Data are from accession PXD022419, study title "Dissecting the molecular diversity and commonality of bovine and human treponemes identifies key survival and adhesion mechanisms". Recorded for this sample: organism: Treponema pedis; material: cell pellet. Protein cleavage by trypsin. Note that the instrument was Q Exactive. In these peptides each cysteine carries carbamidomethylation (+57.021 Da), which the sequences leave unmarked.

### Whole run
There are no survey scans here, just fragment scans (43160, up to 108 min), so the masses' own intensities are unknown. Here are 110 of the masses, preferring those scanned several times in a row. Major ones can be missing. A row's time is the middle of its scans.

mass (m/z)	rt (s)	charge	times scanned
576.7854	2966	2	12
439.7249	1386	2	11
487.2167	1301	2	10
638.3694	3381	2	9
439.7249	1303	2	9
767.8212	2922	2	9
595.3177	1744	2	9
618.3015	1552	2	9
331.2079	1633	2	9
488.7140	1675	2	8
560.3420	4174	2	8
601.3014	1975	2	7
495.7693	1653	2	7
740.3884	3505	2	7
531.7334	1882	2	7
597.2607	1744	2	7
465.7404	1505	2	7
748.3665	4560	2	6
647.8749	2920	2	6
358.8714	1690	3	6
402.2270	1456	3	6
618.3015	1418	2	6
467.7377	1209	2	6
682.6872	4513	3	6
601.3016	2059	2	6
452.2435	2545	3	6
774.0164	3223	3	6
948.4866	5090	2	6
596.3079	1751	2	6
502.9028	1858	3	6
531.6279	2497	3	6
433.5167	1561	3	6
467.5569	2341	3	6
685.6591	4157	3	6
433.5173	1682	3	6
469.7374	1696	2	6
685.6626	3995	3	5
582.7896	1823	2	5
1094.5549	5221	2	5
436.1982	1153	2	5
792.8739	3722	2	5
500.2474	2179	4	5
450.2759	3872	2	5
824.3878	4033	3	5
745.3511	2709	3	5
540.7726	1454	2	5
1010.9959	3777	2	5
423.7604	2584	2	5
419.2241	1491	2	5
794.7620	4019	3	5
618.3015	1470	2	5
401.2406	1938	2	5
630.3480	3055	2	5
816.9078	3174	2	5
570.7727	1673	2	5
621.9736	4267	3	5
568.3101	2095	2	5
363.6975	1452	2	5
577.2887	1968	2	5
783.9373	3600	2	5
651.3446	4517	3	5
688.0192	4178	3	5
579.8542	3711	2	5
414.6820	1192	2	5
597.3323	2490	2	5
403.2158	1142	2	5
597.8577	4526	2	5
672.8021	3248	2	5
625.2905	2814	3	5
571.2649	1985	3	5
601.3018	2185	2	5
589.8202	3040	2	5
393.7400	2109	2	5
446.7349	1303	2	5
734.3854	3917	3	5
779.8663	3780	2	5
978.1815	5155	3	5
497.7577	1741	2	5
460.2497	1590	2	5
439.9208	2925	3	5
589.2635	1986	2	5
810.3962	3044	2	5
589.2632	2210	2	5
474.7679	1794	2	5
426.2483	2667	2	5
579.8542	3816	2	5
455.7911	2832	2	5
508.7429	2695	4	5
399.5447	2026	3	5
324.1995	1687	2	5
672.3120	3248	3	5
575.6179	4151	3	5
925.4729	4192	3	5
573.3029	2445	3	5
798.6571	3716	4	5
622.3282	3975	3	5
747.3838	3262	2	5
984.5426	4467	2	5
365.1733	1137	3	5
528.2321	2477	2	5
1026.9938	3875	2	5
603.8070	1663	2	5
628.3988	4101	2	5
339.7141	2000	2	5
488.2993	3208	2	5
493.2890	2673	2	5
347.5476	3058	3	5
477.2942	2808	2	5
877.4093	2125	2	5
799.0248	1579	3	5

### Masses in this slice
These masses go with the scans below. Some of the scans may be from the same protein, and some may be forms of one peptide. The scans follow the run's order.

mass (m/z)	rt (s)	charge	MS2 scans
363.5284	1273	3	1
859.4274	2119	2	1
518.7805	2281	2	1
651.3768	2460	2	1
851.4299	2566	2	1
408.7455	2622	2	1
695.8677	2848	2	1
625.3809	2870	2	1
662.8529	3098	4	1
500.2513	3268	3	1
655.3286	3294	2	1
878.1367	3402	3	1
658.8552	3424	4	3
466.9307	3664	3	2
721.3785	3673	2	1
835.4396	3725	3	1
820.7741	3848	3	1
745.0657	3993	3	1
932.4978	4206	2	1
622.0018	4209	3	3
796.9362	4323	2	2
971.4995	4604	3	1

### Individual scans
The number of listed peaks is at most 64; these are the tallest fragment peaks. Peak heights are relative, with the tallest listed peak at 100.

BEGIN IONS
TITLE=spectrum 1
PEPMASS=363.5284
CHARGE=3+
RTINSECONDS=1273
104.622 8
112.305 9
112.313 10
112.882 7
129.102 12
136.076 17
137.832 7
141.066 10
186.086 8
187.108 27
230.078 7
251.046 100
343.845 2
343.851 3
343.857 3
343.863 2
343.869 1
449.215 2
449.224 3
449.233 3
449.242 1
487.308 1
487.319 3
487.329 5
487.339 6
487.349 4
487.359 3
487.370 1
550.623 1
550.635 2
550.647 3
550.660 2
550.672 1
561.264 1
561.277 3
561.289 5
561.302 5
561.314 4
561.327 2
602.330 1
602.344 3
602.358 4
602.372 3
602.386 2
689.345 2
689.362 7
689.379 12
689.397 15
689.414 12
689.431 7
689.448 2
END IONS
Top hit: ANDVSDAIRK (90%)
Assigned peaks:
- 129.102: y1-H2O
- 186.086: b2
- 487.339: y4
- 602.358: y5
- 689.397: y6

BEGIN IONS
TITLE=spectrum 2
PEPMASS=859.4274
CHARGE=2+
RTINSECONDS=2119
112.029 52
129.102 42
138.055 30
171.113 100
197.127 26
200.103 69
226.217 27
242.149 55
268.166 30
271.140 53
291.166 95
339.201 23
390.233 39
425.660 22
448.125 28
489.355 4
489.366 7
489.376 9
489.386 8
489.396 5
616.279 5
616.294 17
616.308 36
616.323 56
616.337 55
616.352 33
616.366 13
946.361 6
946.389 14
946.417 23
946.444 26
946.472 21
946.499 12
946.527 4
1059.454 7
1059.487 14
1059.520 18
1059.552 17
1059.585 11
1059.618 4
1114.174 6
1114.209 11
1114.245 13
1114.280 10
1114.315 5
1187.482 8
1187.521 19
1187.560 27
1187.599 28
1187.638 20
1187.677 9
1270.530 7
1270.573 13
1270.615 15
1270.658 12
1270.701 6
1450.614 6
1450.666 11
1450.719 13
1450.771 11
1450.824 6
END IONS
Top hit: IGAAAM[+15.9949]GALSENPEVSGK (90%)
Assigned peaks:
- 129.102: y1-H2O
- 171.113: b2
- 200.103: internal-GAA
- 242.149: b3
- 271.140: internal-GAAA
- 291.166: y3
- 390.233: y4
- 616.323: y6
- 946.444: y9
- 1059.520: y10
- 1187.599: y12
- 1270.615: y13-CH4SO
- 1450.719: b16-CH4SO

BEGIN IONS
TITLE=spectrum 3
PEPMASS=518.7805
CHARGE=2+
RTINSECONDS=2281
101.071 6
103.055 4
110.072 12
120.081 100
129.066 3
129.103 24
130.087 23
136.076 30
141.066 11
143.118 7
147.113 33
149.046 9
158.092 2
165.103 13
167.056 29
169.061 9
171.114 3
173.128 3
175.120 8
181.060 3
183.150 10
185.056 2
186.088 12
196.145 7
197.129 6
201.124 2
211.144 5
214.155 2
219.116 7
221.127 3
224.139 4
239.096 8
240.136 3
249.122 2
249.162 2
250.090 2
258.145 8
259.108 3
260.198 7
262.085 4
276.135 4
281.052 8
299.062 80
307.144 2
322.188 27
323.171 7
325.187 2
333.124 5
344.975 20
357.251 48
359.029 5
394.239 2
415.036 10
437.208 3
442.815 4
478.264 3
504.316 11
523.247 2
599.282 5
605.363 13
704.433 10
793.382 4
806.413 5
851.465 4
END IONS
Top hit: ANM[+15.9949]VTFPLK (99%)
Assigned peaks:
- 120.081: imm. F
- 129.103: y1-H2O
- 130.087: y1-NH3
- 147.113: y1
- 158.092: a2
- 169.061: b2-NH3
- 186.088: b2
- 260.198: y2
- 333.124: b3
- 357.251: y3
- 504.316: y4
- 605.363: y5
- 704.433: y6
- 851.465: y7

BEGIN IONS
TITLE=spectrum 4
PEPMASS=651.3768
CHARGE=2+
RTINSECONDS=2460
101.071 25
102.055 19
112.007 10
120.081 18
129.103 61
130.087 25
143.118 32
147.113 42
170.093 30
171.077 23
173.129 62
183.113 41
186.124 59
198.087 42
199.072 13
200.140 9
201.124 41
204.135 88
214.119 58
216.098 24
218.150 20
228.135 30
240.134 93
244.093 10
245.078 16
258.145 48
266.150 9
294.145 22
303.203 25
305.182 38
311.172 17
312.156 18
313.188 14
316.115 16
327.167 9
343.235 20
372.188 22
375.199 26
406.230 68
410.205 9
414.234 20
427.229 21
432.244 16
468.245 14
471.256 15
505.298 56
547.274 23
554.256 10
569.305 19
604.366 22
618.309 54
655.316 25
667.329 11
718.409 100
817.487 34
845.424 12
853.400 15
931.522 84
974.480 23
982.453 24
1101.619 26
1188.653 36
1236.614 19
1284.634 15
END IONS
Top hit: ISGLNVNVVTSAK (99%)
Assigned peaks:
- 129.103: y1-H2O
- 130.087: y1-NH3
- 147.113: y1
- 173.129: a2
- 183.113: b2-H2O
- 186.124: internal-NV-CO
- 200.140: y2-H2O
- 201.124: b2
- 214.119: internal-NV
- 218.150: y2
- 228.135: internal-LN
- 240.134: b3-H2O
- 258.145: b3
- 305.182: y3
- 313.188: internal-VNV
- 372.188: internal-SGLN
- 406.230: y4
- 414.234: internal-NVVT
- 427.229: internal-NVNV
- 468.245: b5-NH3
- 505.298: y5
- 604.366: y6
- 718.409: y7
- 931.522: y9
- 1101.619: y11
- 1188.653: y12
Likely interfering peptide: QSIENLADEVGK/2 at m/z 651.83, with y2 204.135, b2 216.098, y3 303.203, y4 432.244, y5 547.274, y6 618.309, y9 974.480

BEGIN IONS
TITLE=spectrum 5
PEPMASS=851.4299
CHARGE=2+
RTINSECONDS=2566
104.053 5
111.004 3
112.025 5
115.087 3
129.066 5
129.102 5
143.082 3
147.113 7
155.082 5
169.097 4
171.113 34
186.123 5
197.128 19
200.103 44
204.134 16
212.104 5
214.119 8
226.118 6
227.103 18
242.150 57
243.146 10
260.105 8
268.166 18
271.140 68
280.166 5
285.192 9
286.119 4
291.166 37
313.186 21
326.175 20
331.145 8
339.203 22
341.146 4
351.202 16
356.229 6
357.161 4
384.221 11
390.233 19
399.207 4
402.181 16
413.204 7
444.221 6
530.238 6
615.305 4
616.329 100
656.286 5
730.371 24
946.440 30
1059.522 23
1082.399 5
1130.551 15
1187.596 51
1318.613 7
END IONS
Relative to scan 2, this peptide measures about 16.00 Da lighter. Shared peaks include that scan's b2, b3, y3, y4, y6, y9, y10 and y12.
Top hit: IGAAAMGALSENPEVSGK (99%)
Assigned peaks:
- 104.053: imm. M
- 115.087: internal-AA-CO
- 129.066: internal-GA
- 129.102: y1-H2O
- 143.082: internal-AA
- 147.113: y1
- 171.113: b2
- 186.123: y2-H2O
- 200.103: internal-GAA
- 204.134: y2
- 212.104: internal-NP
- 214.119: internal-AAA
- 227.103: internal-PE
- 242.150: b3
- 260.105: internal-AMG
- 271.140: internal-GAAA
- 285.192: a4
- 291.166: y3
- 313.186: b4
- 331.145: internal-AAMG
- 341.146: internal-ENP
- 356.229: a5
- 384.221: b5
- 390.233: y4
- 413.204: internal-PEVS
- 616.329: y6
- 730.371: y7
- 946.440: y9
- 1059.522: y10
- 1130.551: y11
- 1187.596: y12
- 1318.613: y13

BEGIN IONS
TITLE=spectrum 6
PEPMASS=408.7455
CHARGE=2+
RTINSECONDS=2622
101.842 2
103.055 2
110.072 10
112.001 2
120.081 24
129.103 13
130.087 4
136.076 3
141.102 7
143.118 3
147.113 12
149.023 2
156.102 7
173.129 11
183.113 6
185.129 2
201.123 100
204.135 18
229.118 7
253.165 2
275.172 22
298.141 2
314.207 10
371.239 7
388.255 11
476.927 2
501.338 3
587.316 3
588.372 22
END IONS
Top hit: DLSILAGK (99%)
Assigned peaks:
- 129.103: y1-H2O
- 130.087: y1-NH3
- 147.113: y1
- 185.129: internal-LA
- 201.123: a2
- 204.135: y2
- 229.118: b2
- 275.172: y3
- 298.141: b3-H2O
- 314.207: internal-LSI
- 388.255: y4
- 501.338: y5
- 588.372: y6

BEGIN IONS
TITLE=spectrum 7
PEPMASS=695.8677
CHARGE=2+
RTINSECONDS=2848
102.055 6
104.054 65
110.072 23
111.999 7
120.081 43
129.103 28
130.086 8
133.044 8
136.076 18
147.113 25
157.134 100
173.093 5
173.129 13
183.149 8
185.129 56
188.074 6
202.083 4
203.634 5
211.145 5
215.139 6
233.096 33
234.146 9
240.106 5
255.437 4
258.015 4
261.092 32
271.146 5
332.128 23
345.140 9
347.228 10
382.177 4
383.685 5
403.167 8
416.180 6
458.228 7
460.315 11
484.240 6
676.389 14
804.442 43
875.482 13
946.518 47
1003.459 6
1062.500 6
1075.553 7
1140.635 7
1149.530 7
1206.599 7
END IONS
Top hit: AIMEAAGATDLLSK (99%)
Assigned peaks:
- 102.055: imm. E
- 104.054: imm. M
- 129.103: y1-H2O
- 130.086: y1-NH3
- 147.113: y1
- 157.134: a2
- 173.093: internal-AT
- 185.129: b2
- 233.096: internal-ME-CO
- 234.146: y2
- 261.092: internal-ME
- 332.128: internal-MEA
- 345.140: internal-GATD
- 347.228: y3
- 403.167: internal-MEAA
- 460.315: y4
- 676.389: y6
- 804.442: y8
- 875.482: y9
- 946.518: y10
- 1075.553: y11
- 1206.599: y12

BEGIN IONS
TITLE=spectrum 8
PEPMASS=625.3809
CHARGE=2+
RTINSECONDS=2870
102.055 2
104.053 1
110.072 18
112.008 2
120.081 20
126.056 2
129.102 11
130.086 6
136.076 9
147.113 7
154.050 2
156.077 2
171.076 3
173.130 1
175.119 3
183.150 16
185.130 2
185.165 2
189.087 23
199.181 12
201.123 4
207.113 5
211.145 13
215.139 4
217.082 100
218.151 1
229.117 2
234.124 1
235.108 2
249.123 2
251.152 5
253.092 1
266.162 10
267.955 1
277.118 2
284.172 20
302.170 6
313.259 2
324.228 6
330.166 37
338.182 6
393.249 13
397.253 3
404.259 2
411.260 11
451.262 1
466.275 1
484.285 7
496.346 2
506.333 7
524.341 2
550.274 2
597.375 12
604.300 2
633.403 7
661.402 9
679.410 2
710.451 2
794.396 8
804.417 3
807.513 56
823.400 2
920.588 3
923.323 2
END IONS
Top hit: SEIIPIISLHK (99%)
Assigned peaks:
- 102.055: imm. E
- 110.072: imm. H
- 129.102: y1-H2O
- 130.086: y1-NH3
- 147.113: y1
- 173.130: internal-IS-CO
- 183.150: internal-IP-CO
- 189.087: a2
- 201.123: internal-IS
- 211.145: internal-IP
- 217.082: b2
- 251.152: internal-LH
- 266.162: y2-H2O
- 284.172: y2
- 302.170: a3
- 324.228: internal-IIP
- 330.166: b3
- 338.182: internal-SLH
- 397.253: y3
- 404.259: y7++
- 411.260: internal-PIIS
- 466.275: y4-H2O
- 484.285: y4
- 524.341: internal-PIISL
- 597.375: y5
- 661.402: internal-PIISLH
- 710.451: y6
- 807.513: y7
- 920.588: y8

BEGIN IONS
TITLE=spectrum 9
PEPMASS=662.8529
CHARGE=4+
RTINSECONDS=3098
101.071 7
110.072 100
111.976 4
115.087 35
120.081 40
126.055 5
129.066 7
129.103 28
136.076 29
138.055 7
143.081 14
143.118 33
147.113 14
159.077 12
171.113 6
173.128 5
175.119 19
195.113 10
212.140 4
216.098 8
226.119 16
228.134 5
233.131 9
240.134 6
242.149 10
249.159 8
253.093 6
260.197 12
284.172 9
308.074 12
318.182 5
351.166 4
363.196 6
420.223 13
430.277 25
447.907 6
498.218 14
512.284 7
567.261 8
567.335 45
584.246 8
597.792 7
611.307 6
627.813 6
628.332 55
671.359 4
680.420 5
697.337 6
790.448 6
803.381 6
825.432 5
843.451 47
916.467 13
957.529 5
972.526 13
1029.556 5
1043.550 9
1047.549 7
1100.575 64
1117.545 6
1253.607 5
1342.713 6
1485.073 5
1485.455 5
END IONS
Top hit: KEEIQPPPQM[+15.9949]IAGIGAEYIHGVVR (99%)
Assigned peaks:
- 101.071: imm. Q
- 110.072: imm. H
- 129.066: internal-AG
- 136.076: imm. Y
- 143.118: internal-GI-CO
- 171.113: internal-GI
- 175.119: y1
- 195.113: internal-PP
- 226.119: internal-QP
- 228.134: internal-GIG
- 240.134: b2-H2O
- 242.149: internal-IQ
- 284.172: y5++
- 363.196: b6++
- 420.223: internal-QPPP
- 430.277: y4
- 447.907: y13+++
- 567.261: internal-PPPQM[+15.9949]
- 567.335: y5
- 597.792: b10++
- 611.307: b5-NH3
- 628.332: b5
- 671.359: y13++
- 680.420: y6
- 825.432: b23+++
- 972.526: y8
- 1043.550: y9
- 1047.549: b9
- 1100.575: y10

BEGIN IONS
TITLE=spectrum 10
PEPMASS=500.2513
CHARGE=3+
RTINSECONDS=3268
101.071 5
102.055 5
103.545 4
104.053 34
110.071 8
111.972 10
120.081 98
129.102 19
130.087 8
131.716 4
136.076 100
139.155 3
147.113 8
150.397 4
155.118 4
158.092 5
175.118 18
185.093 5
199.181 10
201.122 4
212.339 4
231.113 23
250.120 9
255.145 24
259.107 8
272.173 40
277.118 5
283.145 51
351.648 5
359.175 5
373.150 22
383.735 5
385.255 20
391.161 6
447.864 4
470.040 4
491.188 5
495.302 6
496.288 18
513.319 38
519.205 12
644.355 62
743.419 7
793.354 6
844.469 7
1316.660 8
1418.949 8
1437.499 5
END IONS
Top hit: EFNYTTVMQIPR (99%)
Assigned peaks:
- 101.071: imm. Q
- 102.055: a1
- 104.053: imm. M
- 120.081: imm. F
- 136.076: imm. Y
- 158.092: y1-NH3
- 175.118: y1
- 201.122: internal-TV
- 255.145: y2-NH3
- 259.107: b2-H2O
- 272.173: y2
- 277.118: b2
- 359.175: internal-VMQ
- 373.150: b3-H2O
- 385.255: y3
- 391.161: b3
- 495.302: y4-H2O
- 496.288: y4-NH3
- 644.355: y5
- 743.419: y6
- 844.469: y7

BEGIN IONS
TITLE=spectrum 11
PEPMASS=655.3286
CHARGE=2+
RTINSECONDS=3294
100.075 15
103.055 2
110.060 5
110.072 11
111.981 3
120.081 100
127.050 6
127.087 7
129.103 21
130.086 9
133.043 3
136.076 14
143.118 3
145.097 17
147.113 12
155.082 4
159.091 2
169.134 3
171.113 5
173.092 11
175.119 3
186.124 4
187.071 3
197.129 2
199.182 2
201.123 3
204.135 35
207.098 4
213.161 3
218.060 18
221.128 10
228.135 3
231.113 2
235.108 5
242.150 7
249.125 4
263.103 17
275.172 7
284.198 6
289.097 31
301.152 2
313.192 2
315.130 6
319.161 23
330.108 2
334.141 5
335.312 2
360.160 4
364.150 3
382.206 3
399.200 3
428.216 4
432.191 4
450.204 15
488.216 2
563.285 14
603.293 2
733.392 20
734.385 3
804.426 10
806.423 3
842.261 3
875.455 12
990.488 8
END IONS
Top hit: ATFDAAGLLMDGK (99%)
Assigned peaks:
- 120.081: imm. F
- 129.103: y1-H2O
- 130.086: y1-NH3
- 143.118: internal-GL-CO
- 145.097: a2
- 147.113: y1
- 155.082: b2-H2O
- 171.113: internal-GL
- 173.092: b2
- 186.124: y2-H2O
- 187.071: internal-DA
- 204.135: y2
- 221.128: internal-TF-CO
- 231.113: internal-TF-H2O
- 235.108: internal-FD-CO
- 242.150: internal-AGL
- 249.125: internal-TF
- 263.103: internal-FD
- 284.198: internal-GLL
- 301.152: y3-H2O
- 315.130: internal-DAAG
- 319.161: y3
- 334.141: internal-FDA
- 360.160: internal-LMD
- 364.150: internal-TFD
- 432.191: y4-H2O
- 450.204: y4
- 488.216: b5-H2O
- 563.285: y5
- 733.392: y7
- 804.426: y8
- 990.488: y10

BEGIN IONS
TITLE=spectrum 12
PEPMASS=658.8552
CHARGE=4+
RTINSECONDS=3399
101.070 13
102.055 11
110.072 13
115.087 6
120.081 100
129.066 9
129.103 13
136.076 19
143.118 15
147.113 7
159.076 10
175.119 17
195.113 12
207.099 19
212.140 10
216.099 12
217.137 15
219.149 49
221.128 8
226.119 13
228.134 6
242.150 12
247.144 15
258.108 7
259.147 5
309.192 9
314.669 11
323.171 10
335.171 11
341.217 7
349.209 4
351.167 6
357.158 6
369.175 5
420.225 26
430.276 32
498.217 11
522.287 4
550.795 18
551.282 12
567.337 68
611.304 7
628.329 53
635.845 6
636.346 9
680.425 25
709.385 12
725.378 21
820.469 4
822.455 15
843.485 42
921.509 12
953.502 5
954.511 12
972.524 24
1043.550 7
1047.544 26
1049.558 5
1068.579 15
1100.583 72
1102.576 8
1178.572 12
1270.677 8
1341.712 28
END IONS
Compared with scan 9, this peptide measures about 15.99 Da lighter. The peaks in common include that scan's b9, y1, y4, y5, y6, y8, y9 and y10.
Top hit: KEEIQPPPQMIAGIGAEYIHGVVR (99%)
Assigned peaks:
- 101.070: imm. Q
- 102.055: imm. E
- 110.072: imm. H
- 129.066: internal-AG
- 136.076: imm. Y
- 175.119: y1
- 195.113: internal-PP
- 226.119: internal-QP
- 228.134: internal-GIG
- 242.150: internal-IQ
- 258.108: internal-GAE
- 314.669: b5++
- 323.171: internal-QPP
- 357.158: internal-PQM
- 369.175: b3-H2O
- 420.225: internal-QPPP
- 430.276: y4
- 522.287: y9++
- 550.795: y10++
- 567.337: y5
- 611.304: b5-NH3
- 628.329: b5
- 635.845: y12++
- 680.425: y6
- 725.378: b6
- 843.485: y7
- 954.511: y18++
- 972.524: y8
- 1043.550: y9
- 1047.544: b9
- 1100.583: y10
- 1178.572: b10
- 1270.677: y12
- 1341.712: y13

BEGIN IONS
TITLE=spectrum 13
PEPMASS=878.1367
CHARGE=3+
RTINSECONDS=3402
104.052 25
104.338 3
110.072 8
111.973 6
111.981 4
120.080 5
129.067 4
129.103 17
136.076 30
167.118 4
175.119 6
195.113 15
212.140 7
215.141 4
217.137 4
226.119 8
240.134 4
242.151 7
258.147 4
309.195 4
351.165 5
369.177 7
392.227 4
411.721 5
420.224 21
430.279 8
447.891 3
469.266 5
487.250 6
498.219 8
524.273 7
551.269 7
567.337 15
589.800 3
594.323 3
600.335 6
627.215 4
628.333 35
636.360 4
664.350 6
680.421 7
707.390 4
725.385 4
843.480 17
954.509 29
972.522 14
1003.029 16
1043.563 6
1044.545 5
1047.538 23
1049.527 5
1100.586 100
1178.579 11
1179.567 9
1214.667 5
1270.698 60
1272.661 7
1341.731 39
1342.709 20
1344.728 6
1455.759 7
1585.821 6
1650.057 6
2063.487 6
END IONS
Same neutral mass as scan 12, in a different charge state and at about the same time. Recurring here: scan 12's y6, y7, y8, y9, y10, y12, y13 and y18++.
Top hit: KEEIQPPPQMIAGIGAEYIHGVVR (99%)
Assigned peaks:
- 104.052: imm. M
- 110.072: imm. H
- 129.067: internal-AG
- 136.076: imm. Y
- 167.118: internal-PP-CO
- 175.119: y1
- 195.113: internal-PP
- 226.119: internal-QP
- 240.134: b2-H2O
- 242.151: internal-IQ
- 258.147: b2
- 369.177: b3-H2O
- 411.721: b7++
- 420.224: internal-QPPP
- 430.279: y4
- 524.273: b9++
- 551.269: internal-PPPQM
- 567.337: y5
- 589.800: b10++
- 600.335: a5
- 628.333: b5
- 664.350: internal-PPPQMI
- 680.421: y6
- 725.385: b6
- 843.480: y7
- 954.509: y18++
- 972.522: y8
- 1003.029: y19++
- 1043.563: y9
- 1047.538: b9
- 1100.586: y10
- 1178.579: b10
- 1270.698: y12
- 1341.731: y13
- 1585.821: y15

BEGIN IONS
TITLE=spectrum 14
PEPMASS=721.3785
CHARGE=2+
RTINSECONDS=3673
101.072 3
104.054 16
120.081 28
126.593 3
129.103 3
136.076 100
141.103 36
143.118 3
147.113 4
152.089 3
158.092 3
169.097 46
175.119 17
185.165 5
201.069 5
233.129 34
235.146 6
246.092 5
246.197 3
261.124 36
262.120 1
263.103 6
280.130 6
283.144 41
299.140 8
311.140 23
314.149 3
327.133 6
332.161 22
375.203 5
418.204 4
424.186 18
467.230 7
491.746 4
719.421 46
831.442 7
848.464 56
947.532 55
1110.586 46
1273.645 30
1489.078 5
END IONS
Top hit: APYYVEGIFNLR (99%)
Assigned peaks:
- 120.081: imm. F
- 136.076: imm. Y
- 141.103: a2
- 158.092: y1-NH3
- 169.097: b2
- 175.119: y1
- 233.129: internal-PY-CO
- 261.124: internal-PY
- 262.120: internal-FN
- 299.140: internal-YY-CO
- 314.149: b3-H2O
- 327.133: internal-YY
- 332.161: b3
- 375.203: internal-IFN
- 424.186: internal-PYY
- 719.421: y6
- 831.442: y7-NH3
- 848.464: y7
- 947.532: y8
- 1110.586: y9

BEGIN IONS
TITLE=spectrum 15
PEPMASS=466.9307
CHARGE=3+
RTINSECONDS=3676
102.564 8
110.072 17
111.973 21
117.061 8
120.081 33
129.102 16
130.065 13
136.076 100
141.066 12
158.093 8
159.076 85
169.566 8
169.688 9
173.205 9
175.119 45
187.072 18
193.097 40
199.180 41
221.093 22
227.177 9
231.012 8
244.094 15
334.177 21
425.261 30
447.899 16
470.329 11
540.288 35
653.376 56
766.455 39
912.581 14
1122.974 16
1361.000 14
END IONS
Top hit: DAGYLILLDIHR (99%)
Assigned peaks:
- 110.072: imm. H
- 136.076: imm. Y
- 158.093: y1-NH3
- 159.076: a2
- 175.119: y1
- 187.072: b2
- 193.097: internal-GY-CO
- 199.180: internal-LI-CO
- 221.093: internal-GY
- 227.177: internal-LI
- 244.094: b3
- 334.177: internal-GYL
- 425.261: y3
- 540.288: y4
- 653.376: y5
- 766.455: y6

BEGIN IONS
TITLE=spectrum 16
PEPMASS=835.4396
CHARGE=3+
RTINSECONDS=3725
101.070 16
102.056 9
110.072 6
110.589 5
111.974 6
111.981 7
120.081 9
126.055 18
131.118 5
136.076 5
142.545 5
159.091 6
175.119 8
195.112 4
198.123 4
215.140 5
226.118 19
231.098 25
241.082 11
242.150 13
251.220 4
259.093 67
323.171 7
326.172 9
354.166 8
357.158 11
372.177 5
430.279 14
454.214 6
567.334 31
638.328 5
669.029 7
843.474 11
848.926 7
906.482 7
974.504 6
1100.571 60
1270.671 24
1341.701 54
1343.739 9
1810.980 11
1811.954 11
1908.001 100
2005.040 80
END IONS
Compared with scan 13, this peptide measures about 128.09 Da lighter. The peaks in common include that scan's y1, y4, y5, y7, y10 and y12.
Top hit: EEIQPPPQMIAGIGAEYIHGVVR (99%)
Assigned peaks:
- 101.070: imm. Q
- 102.056: a1
- 110.072: imm. H
- 136.076: imm. Y
- 175.119: y1
- 195.112: internal-PP
- 198.123: internal-QP-CO
- 226.118: internal-QP
- 231.098: a2
- 241.082: b2-H2O
- 242.150: internal-IQ
- 259.093: b2
- 323.171: internal-QPP
- 354.166: b3-H2O
- 357.158: internal-PQM
- 372.177: b3
- 430.279: y4
- 567.334: y5
- 638.328: internal-PPQMIA
- 843.474: y7
- 848.926: y16-NH3++
- 1100.571: y10
- 1270.671: y12
- 1341.701: y13
- 1810.980: y17
- 1908.001: y18
- 2005.040: y19

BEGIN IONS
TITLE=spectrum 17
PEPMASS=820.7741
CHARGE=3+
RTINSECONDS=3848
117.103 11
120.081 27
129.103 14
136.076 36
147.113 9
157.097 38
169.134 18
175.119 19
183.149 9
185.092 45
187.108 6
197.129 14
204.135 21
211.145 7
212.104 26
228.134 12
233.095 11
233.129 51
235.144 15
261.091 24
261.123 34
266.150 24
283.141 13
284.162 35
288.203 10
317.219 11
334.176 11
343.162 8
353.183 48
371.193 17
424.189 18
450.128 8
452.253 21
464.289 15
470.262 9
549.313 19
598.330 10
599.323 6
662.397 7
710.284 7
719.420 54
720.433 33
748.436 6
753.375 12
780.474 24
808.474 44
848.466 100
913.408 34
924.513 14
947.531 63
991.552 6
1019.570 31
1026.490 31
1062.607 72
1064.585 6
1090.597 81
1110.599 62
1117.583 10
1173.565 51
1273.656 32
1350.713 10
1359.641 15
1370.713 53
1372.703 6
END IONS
Relative to scan 14, this peptide measures about 1018.56 Da heavier. Shared peaks include that scan's y1, y6, y7, y8 and y9. Moved by the same mass: scan 14's b3 to 1350.713 (b12 here).
Top hit: VQDVRPIPNAPYYVEGIFNLR (99%)
Assigned peaks:
- 120.081: imm. F
- 136.076: imm. Y
- 175.119: y1
- 183.149: internal-PI-CO
- 211.145: internal-PI
- 212.104: internal-PN
- 228.134: b2
- 233.129: internal-PY-CO
- 261.123: internal-PY
- 283.141: internal-PNA
- 288.203: y2
- 343.162: b3
- 424.189: internal-PYY
- 549.313: y4
- 598.330: b5
- 662.397: y5
- 719.420: y6
- 780.474: a7
- 808.474: b7
- 848.466: y7
- 947.531: y8
- 1019.570: b9
- 1062.607: a10
- 1090.597: b10
- 1110.599: y9
- 1273.656: y10
- 1350.713: b12
- 1370.713: y11

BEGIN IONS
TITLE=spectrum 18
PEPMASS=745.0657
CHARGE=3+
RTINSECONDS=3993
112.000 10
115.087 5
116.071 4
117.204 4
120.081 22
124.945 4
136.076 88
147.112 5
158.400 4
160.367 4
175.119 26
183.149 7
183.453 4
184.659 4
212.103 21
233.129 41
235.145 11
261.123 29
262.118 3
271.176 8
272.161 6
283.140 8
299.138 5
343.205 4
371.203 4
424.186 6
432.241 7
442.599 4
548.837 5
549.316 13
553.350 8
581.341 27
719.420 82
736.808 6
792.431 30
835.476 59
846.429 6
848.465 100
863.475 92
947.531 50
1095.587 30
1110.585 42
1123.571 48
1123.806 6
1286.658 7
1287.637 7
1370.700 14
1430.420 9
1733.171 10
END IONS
Compared with scan 17, this peptide measures about 227.13 Da lighter. The peaks in common include that scan's y1, y4, y6, y7, y8, y9 and y11. Moved by the same mass: scan 17's b5 to 371.203 (b3 here), b7 to 581.341 (b5 here), b9 to 792.431 (b7 here), b10 to 863.475 (b8 here).
Top hit: DVRPIPNAPYYVEGIFNLR (99%)
Assigned peaks:
- 120.081: imm. F
- 136.076: imm. Y
- 175.119: y1
- 212.103: internal-PN
- 233.129: internal-PY-CO
- 261.123: internal-PY
- 262.118: internal-FN
- 271.176: y2-NH3
- 283.140: internal-PNA
- 343.205: a3
- 371.203: b3
- 424.186: internal-PYY
- 432.241: b8++
- 549.316: y4
- 553.350: a5
- 581.341: b5
- 719.420: y6
- 792.431: b7
- 835.476: a8
- 848.465: y7
- 863.475: b8
- 947.531: y8
- 1110.585: y9
- 1286.658: b11
- 1370.700: y11

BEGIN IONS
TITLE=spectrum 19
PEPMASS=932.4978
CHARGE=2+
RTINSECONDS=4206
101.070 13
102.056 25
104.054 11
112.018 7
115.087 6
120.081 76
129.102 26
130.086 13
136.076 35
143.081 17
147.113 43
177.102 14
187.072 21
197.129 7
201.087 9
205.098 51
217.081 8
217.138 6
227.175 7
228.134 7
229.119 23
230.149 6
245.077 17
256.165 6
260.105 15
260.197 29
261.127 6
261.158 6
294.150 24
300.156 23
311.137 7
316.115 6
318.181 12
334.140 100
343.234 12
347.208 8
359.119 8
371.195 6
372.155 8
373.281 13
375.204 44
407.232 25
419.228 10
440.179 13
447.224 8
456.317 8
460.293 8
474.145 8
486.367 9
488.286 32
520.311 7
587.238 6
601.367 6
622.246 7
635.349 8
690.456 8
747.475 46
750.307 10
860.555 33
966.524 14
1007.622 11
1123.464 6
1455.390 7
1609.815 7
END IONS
Top hit: AAIDENDQFLGGFIIIK (99%)
Assigned peaks:
- 101.070: imm. Q
- 102.056: imm. E
- 115.087: a2
- 120.081: imm. F
- 129.102: y1-H2O
- 130.086: y1-NH3
- 143.081: b2
- 147.113: y1
- 228.134: internal-LGG
- 256.165: b3
- 260.197: y2
- 300.156: internal-AID
- 318.181: internal-FLG
- 359.119: internal-DEN
- 371.195: b4
- 373.281: y3
- 375.204: internal-FLGG
- 474.145: internal-DEND
- 486.367: y4
- 690.456: y6
- 747.475: y7
- 860.555: y8
- 1007.622: y9

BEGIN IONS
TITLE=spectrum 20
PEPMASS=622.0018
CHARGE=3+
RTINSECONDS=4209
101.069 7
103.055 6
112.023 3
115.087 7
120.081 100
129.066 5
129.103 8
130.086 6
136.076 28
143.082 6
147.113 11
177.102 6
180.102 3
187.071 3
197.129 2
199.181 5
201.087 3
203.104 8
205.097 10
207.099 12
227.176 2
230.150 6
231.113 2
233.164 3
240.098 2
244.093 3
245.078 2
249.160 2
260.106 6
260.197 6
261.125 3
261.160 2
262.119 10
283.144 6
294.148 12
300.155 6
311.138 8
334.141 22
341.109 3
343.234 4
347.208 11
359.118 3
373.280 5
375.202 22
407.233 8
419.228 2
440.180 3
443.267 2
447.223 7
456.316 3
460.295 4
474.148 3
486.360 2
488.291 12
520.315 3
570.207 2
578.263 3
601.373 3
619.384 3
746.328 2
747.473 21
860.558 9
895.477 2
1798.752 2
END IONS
Same neutral mass as scan 19, at another charge and at about the same time. Recurring here: that scan's b2, y1, y2, y3, y4, y7 and y8.
Top hit: AAIDENDQFLGGFIIIK (90%)
Assigned peaks:
- 115.087: a2
- 120.081: imm. F
- 129.103: y1-H2O
- 130.086: y1-NH3
- 143.082: b2
- 147.113: y1
- 260.197: y2
- 262.119: internal-GGF
- 300.155: internal-AID
- 341.109: internal-DEN-H2O
- 359.118: internal-DEN
- 373.280: y3
- 375.202: internal-FLGG
- 474.148: internal-DEND
- 486.360: y4
- 747.473: y7
- 860.558: y8
Likely interfering peptide: FGEIMQQAEFYILM[+15.9949]K/3 at m/z 621.97, with b2 205.097, y2 294.148, b3 334.141, y3 407.233, b4 447.223, y4 520.315, b5 578.263

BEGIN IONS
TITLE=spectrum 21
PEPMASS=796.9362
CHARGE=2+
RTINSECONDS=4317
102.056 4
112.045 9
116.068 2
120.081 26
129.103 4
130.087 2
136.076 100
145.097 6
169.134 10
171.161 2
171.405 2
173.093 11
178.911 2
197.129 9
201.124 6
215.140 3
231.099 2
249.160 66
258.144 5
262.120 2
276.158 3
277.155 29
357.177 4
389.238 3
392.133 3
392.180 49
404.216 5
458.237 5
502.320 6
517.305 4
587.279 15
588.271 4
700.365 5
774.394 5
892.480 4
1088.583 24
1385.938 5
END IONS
Top hit: YIDLPVFNELLEK (99%)
Assigned peaks:
- 102.056: imm. E
- 120.081: imm. F
- 129.103: y1-H2O
- 130.087: y1-NH3
- 136.076: imm. Y
- 169.134: internal-PV-CO
- 197.129: internal-PV
- 249.160: a2
- 258.144: y2-H2O
- 262.120: internal-FN
- 276.158: y2
- 277.155: b2
- 357.177: internal-NEL
- 389.238: y3
- 392.180: b3
- 458.237: internal-PVFN
- 502.320: y4
- 587.279: internal-PVFNE
- 700.365: internal-PVFNEL
- 892.480: y7
- 1088.583: y9

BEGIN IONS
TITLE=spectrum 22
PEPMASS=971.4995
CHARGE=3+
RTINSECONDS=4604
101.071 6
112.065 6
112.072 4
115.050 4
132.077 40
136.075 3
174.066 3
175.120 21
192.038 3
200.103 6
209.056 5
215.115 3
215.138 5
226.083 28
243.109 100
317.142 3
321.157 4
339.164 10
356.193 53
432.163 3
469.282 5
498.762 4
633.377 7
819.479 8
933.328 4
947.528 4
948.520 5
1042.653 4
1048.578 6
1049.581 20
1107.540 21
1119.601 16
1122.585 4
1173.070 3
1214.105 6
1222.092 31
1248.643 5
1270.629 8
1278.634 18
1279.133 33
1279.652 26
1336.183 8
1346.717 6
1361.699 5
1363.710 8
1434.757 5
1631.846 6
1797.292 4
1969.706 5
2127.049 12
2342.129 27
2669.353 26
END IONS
Top hit: not identified

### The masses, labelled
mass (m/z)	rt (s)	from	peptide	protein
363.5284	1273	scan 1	ANDVSDAIRK	rpsE
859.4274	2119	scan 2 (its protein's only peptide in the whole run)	IGAAAM[+15.9949]GALSENPEVSGK	H+transporting two-sector ATPase subunit C (S6A8R0) (rests on one peptide)
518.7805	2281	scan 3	ANM[+15.9949]VTFPLK	rpsE
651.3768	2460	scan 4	ISGLNVNVVTSAK	a variant or close relative of rplE
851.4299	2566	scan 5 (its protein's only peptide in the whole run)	IGAAAMGALSENPEVSGK	H+transporting two-sector ATPase subunit C (S6A8R0) (rests on one peptide)
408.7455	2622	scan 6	DLSILAGK	Lipoprotein (S6A8F0)
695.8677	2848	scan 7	AIMEAAGATDLLSK	rpsE
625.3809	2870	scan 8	SEIIPIISLHK	cheW-2
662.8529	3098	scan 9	KEEIQPPPQM[+15.9949]IAGIGAEYIHGVVR	cheW-2
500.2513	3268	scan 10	EFNYTTVMQIPR	a variant or close relative of rplE
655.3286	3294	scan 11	ATFDAAGLLMDGK	rpsE
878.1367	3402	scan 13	KEEIQPPPQMIAGIGAEYIHGVVR	cheW-2
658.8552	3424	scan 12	KEEIQPPPQMIAGIGAEYIHGVVR	cheW-2
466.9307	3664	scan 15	DAGYLILLDIHR	cheW-2
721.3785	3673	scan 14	APYYVEGIFNLR	cheW-2
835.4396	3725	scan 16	EEIQPPPQMIAGIGAEYIHGVVR	cheW-2
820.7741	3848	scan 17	VQDVRPIPNAPYYVEGIFNLR	cheW-2
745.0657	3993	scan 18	DVRPIPNAPYYVEGIFNLR	cheW-2
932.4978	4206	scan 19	AAIDENDQFLGGFIIIK	cheW-2
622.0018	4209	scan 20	AAIDENDQFLGGFIIIK	cheW-2
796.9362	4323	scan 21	YIDLPVFNELLEK	Lipoprotein (S6A8F0)
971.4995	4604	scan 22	no label	-

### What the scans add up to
- Scans 1, 3, 7 and 11: 4 peptides of Small ribosomal subunit protein uS5 (rpsE, S5ZXB6, Treponema pedis). These scans cover residues 60-69, 76-84, 120-133 and 146-158 of its 173 residues.
- Scans 4 and 10: 2 peptides of Large ribosomal subunit protein uL5 (rplE, A0A0B7GX58, Treponema phagedenis) or of its close relatives.
- Scans 6 and 21: 2 peptides of Lipoprotein (TPE_1219, S6A8F0, Treponema pedis). These scans cover residues 97-104 and 184-196 of its 215 residues.
- Scans 8, 9, 12, 13, 14, 15, 16, 17, 18, 19 and 20: 8 peptides of Purine-binding chemotaxis protein (cheW-2, S6A4K9, Treponema pedis). These scans cover residues 44-75, 82-98, 119-142 and 144-155 of its 169 residues.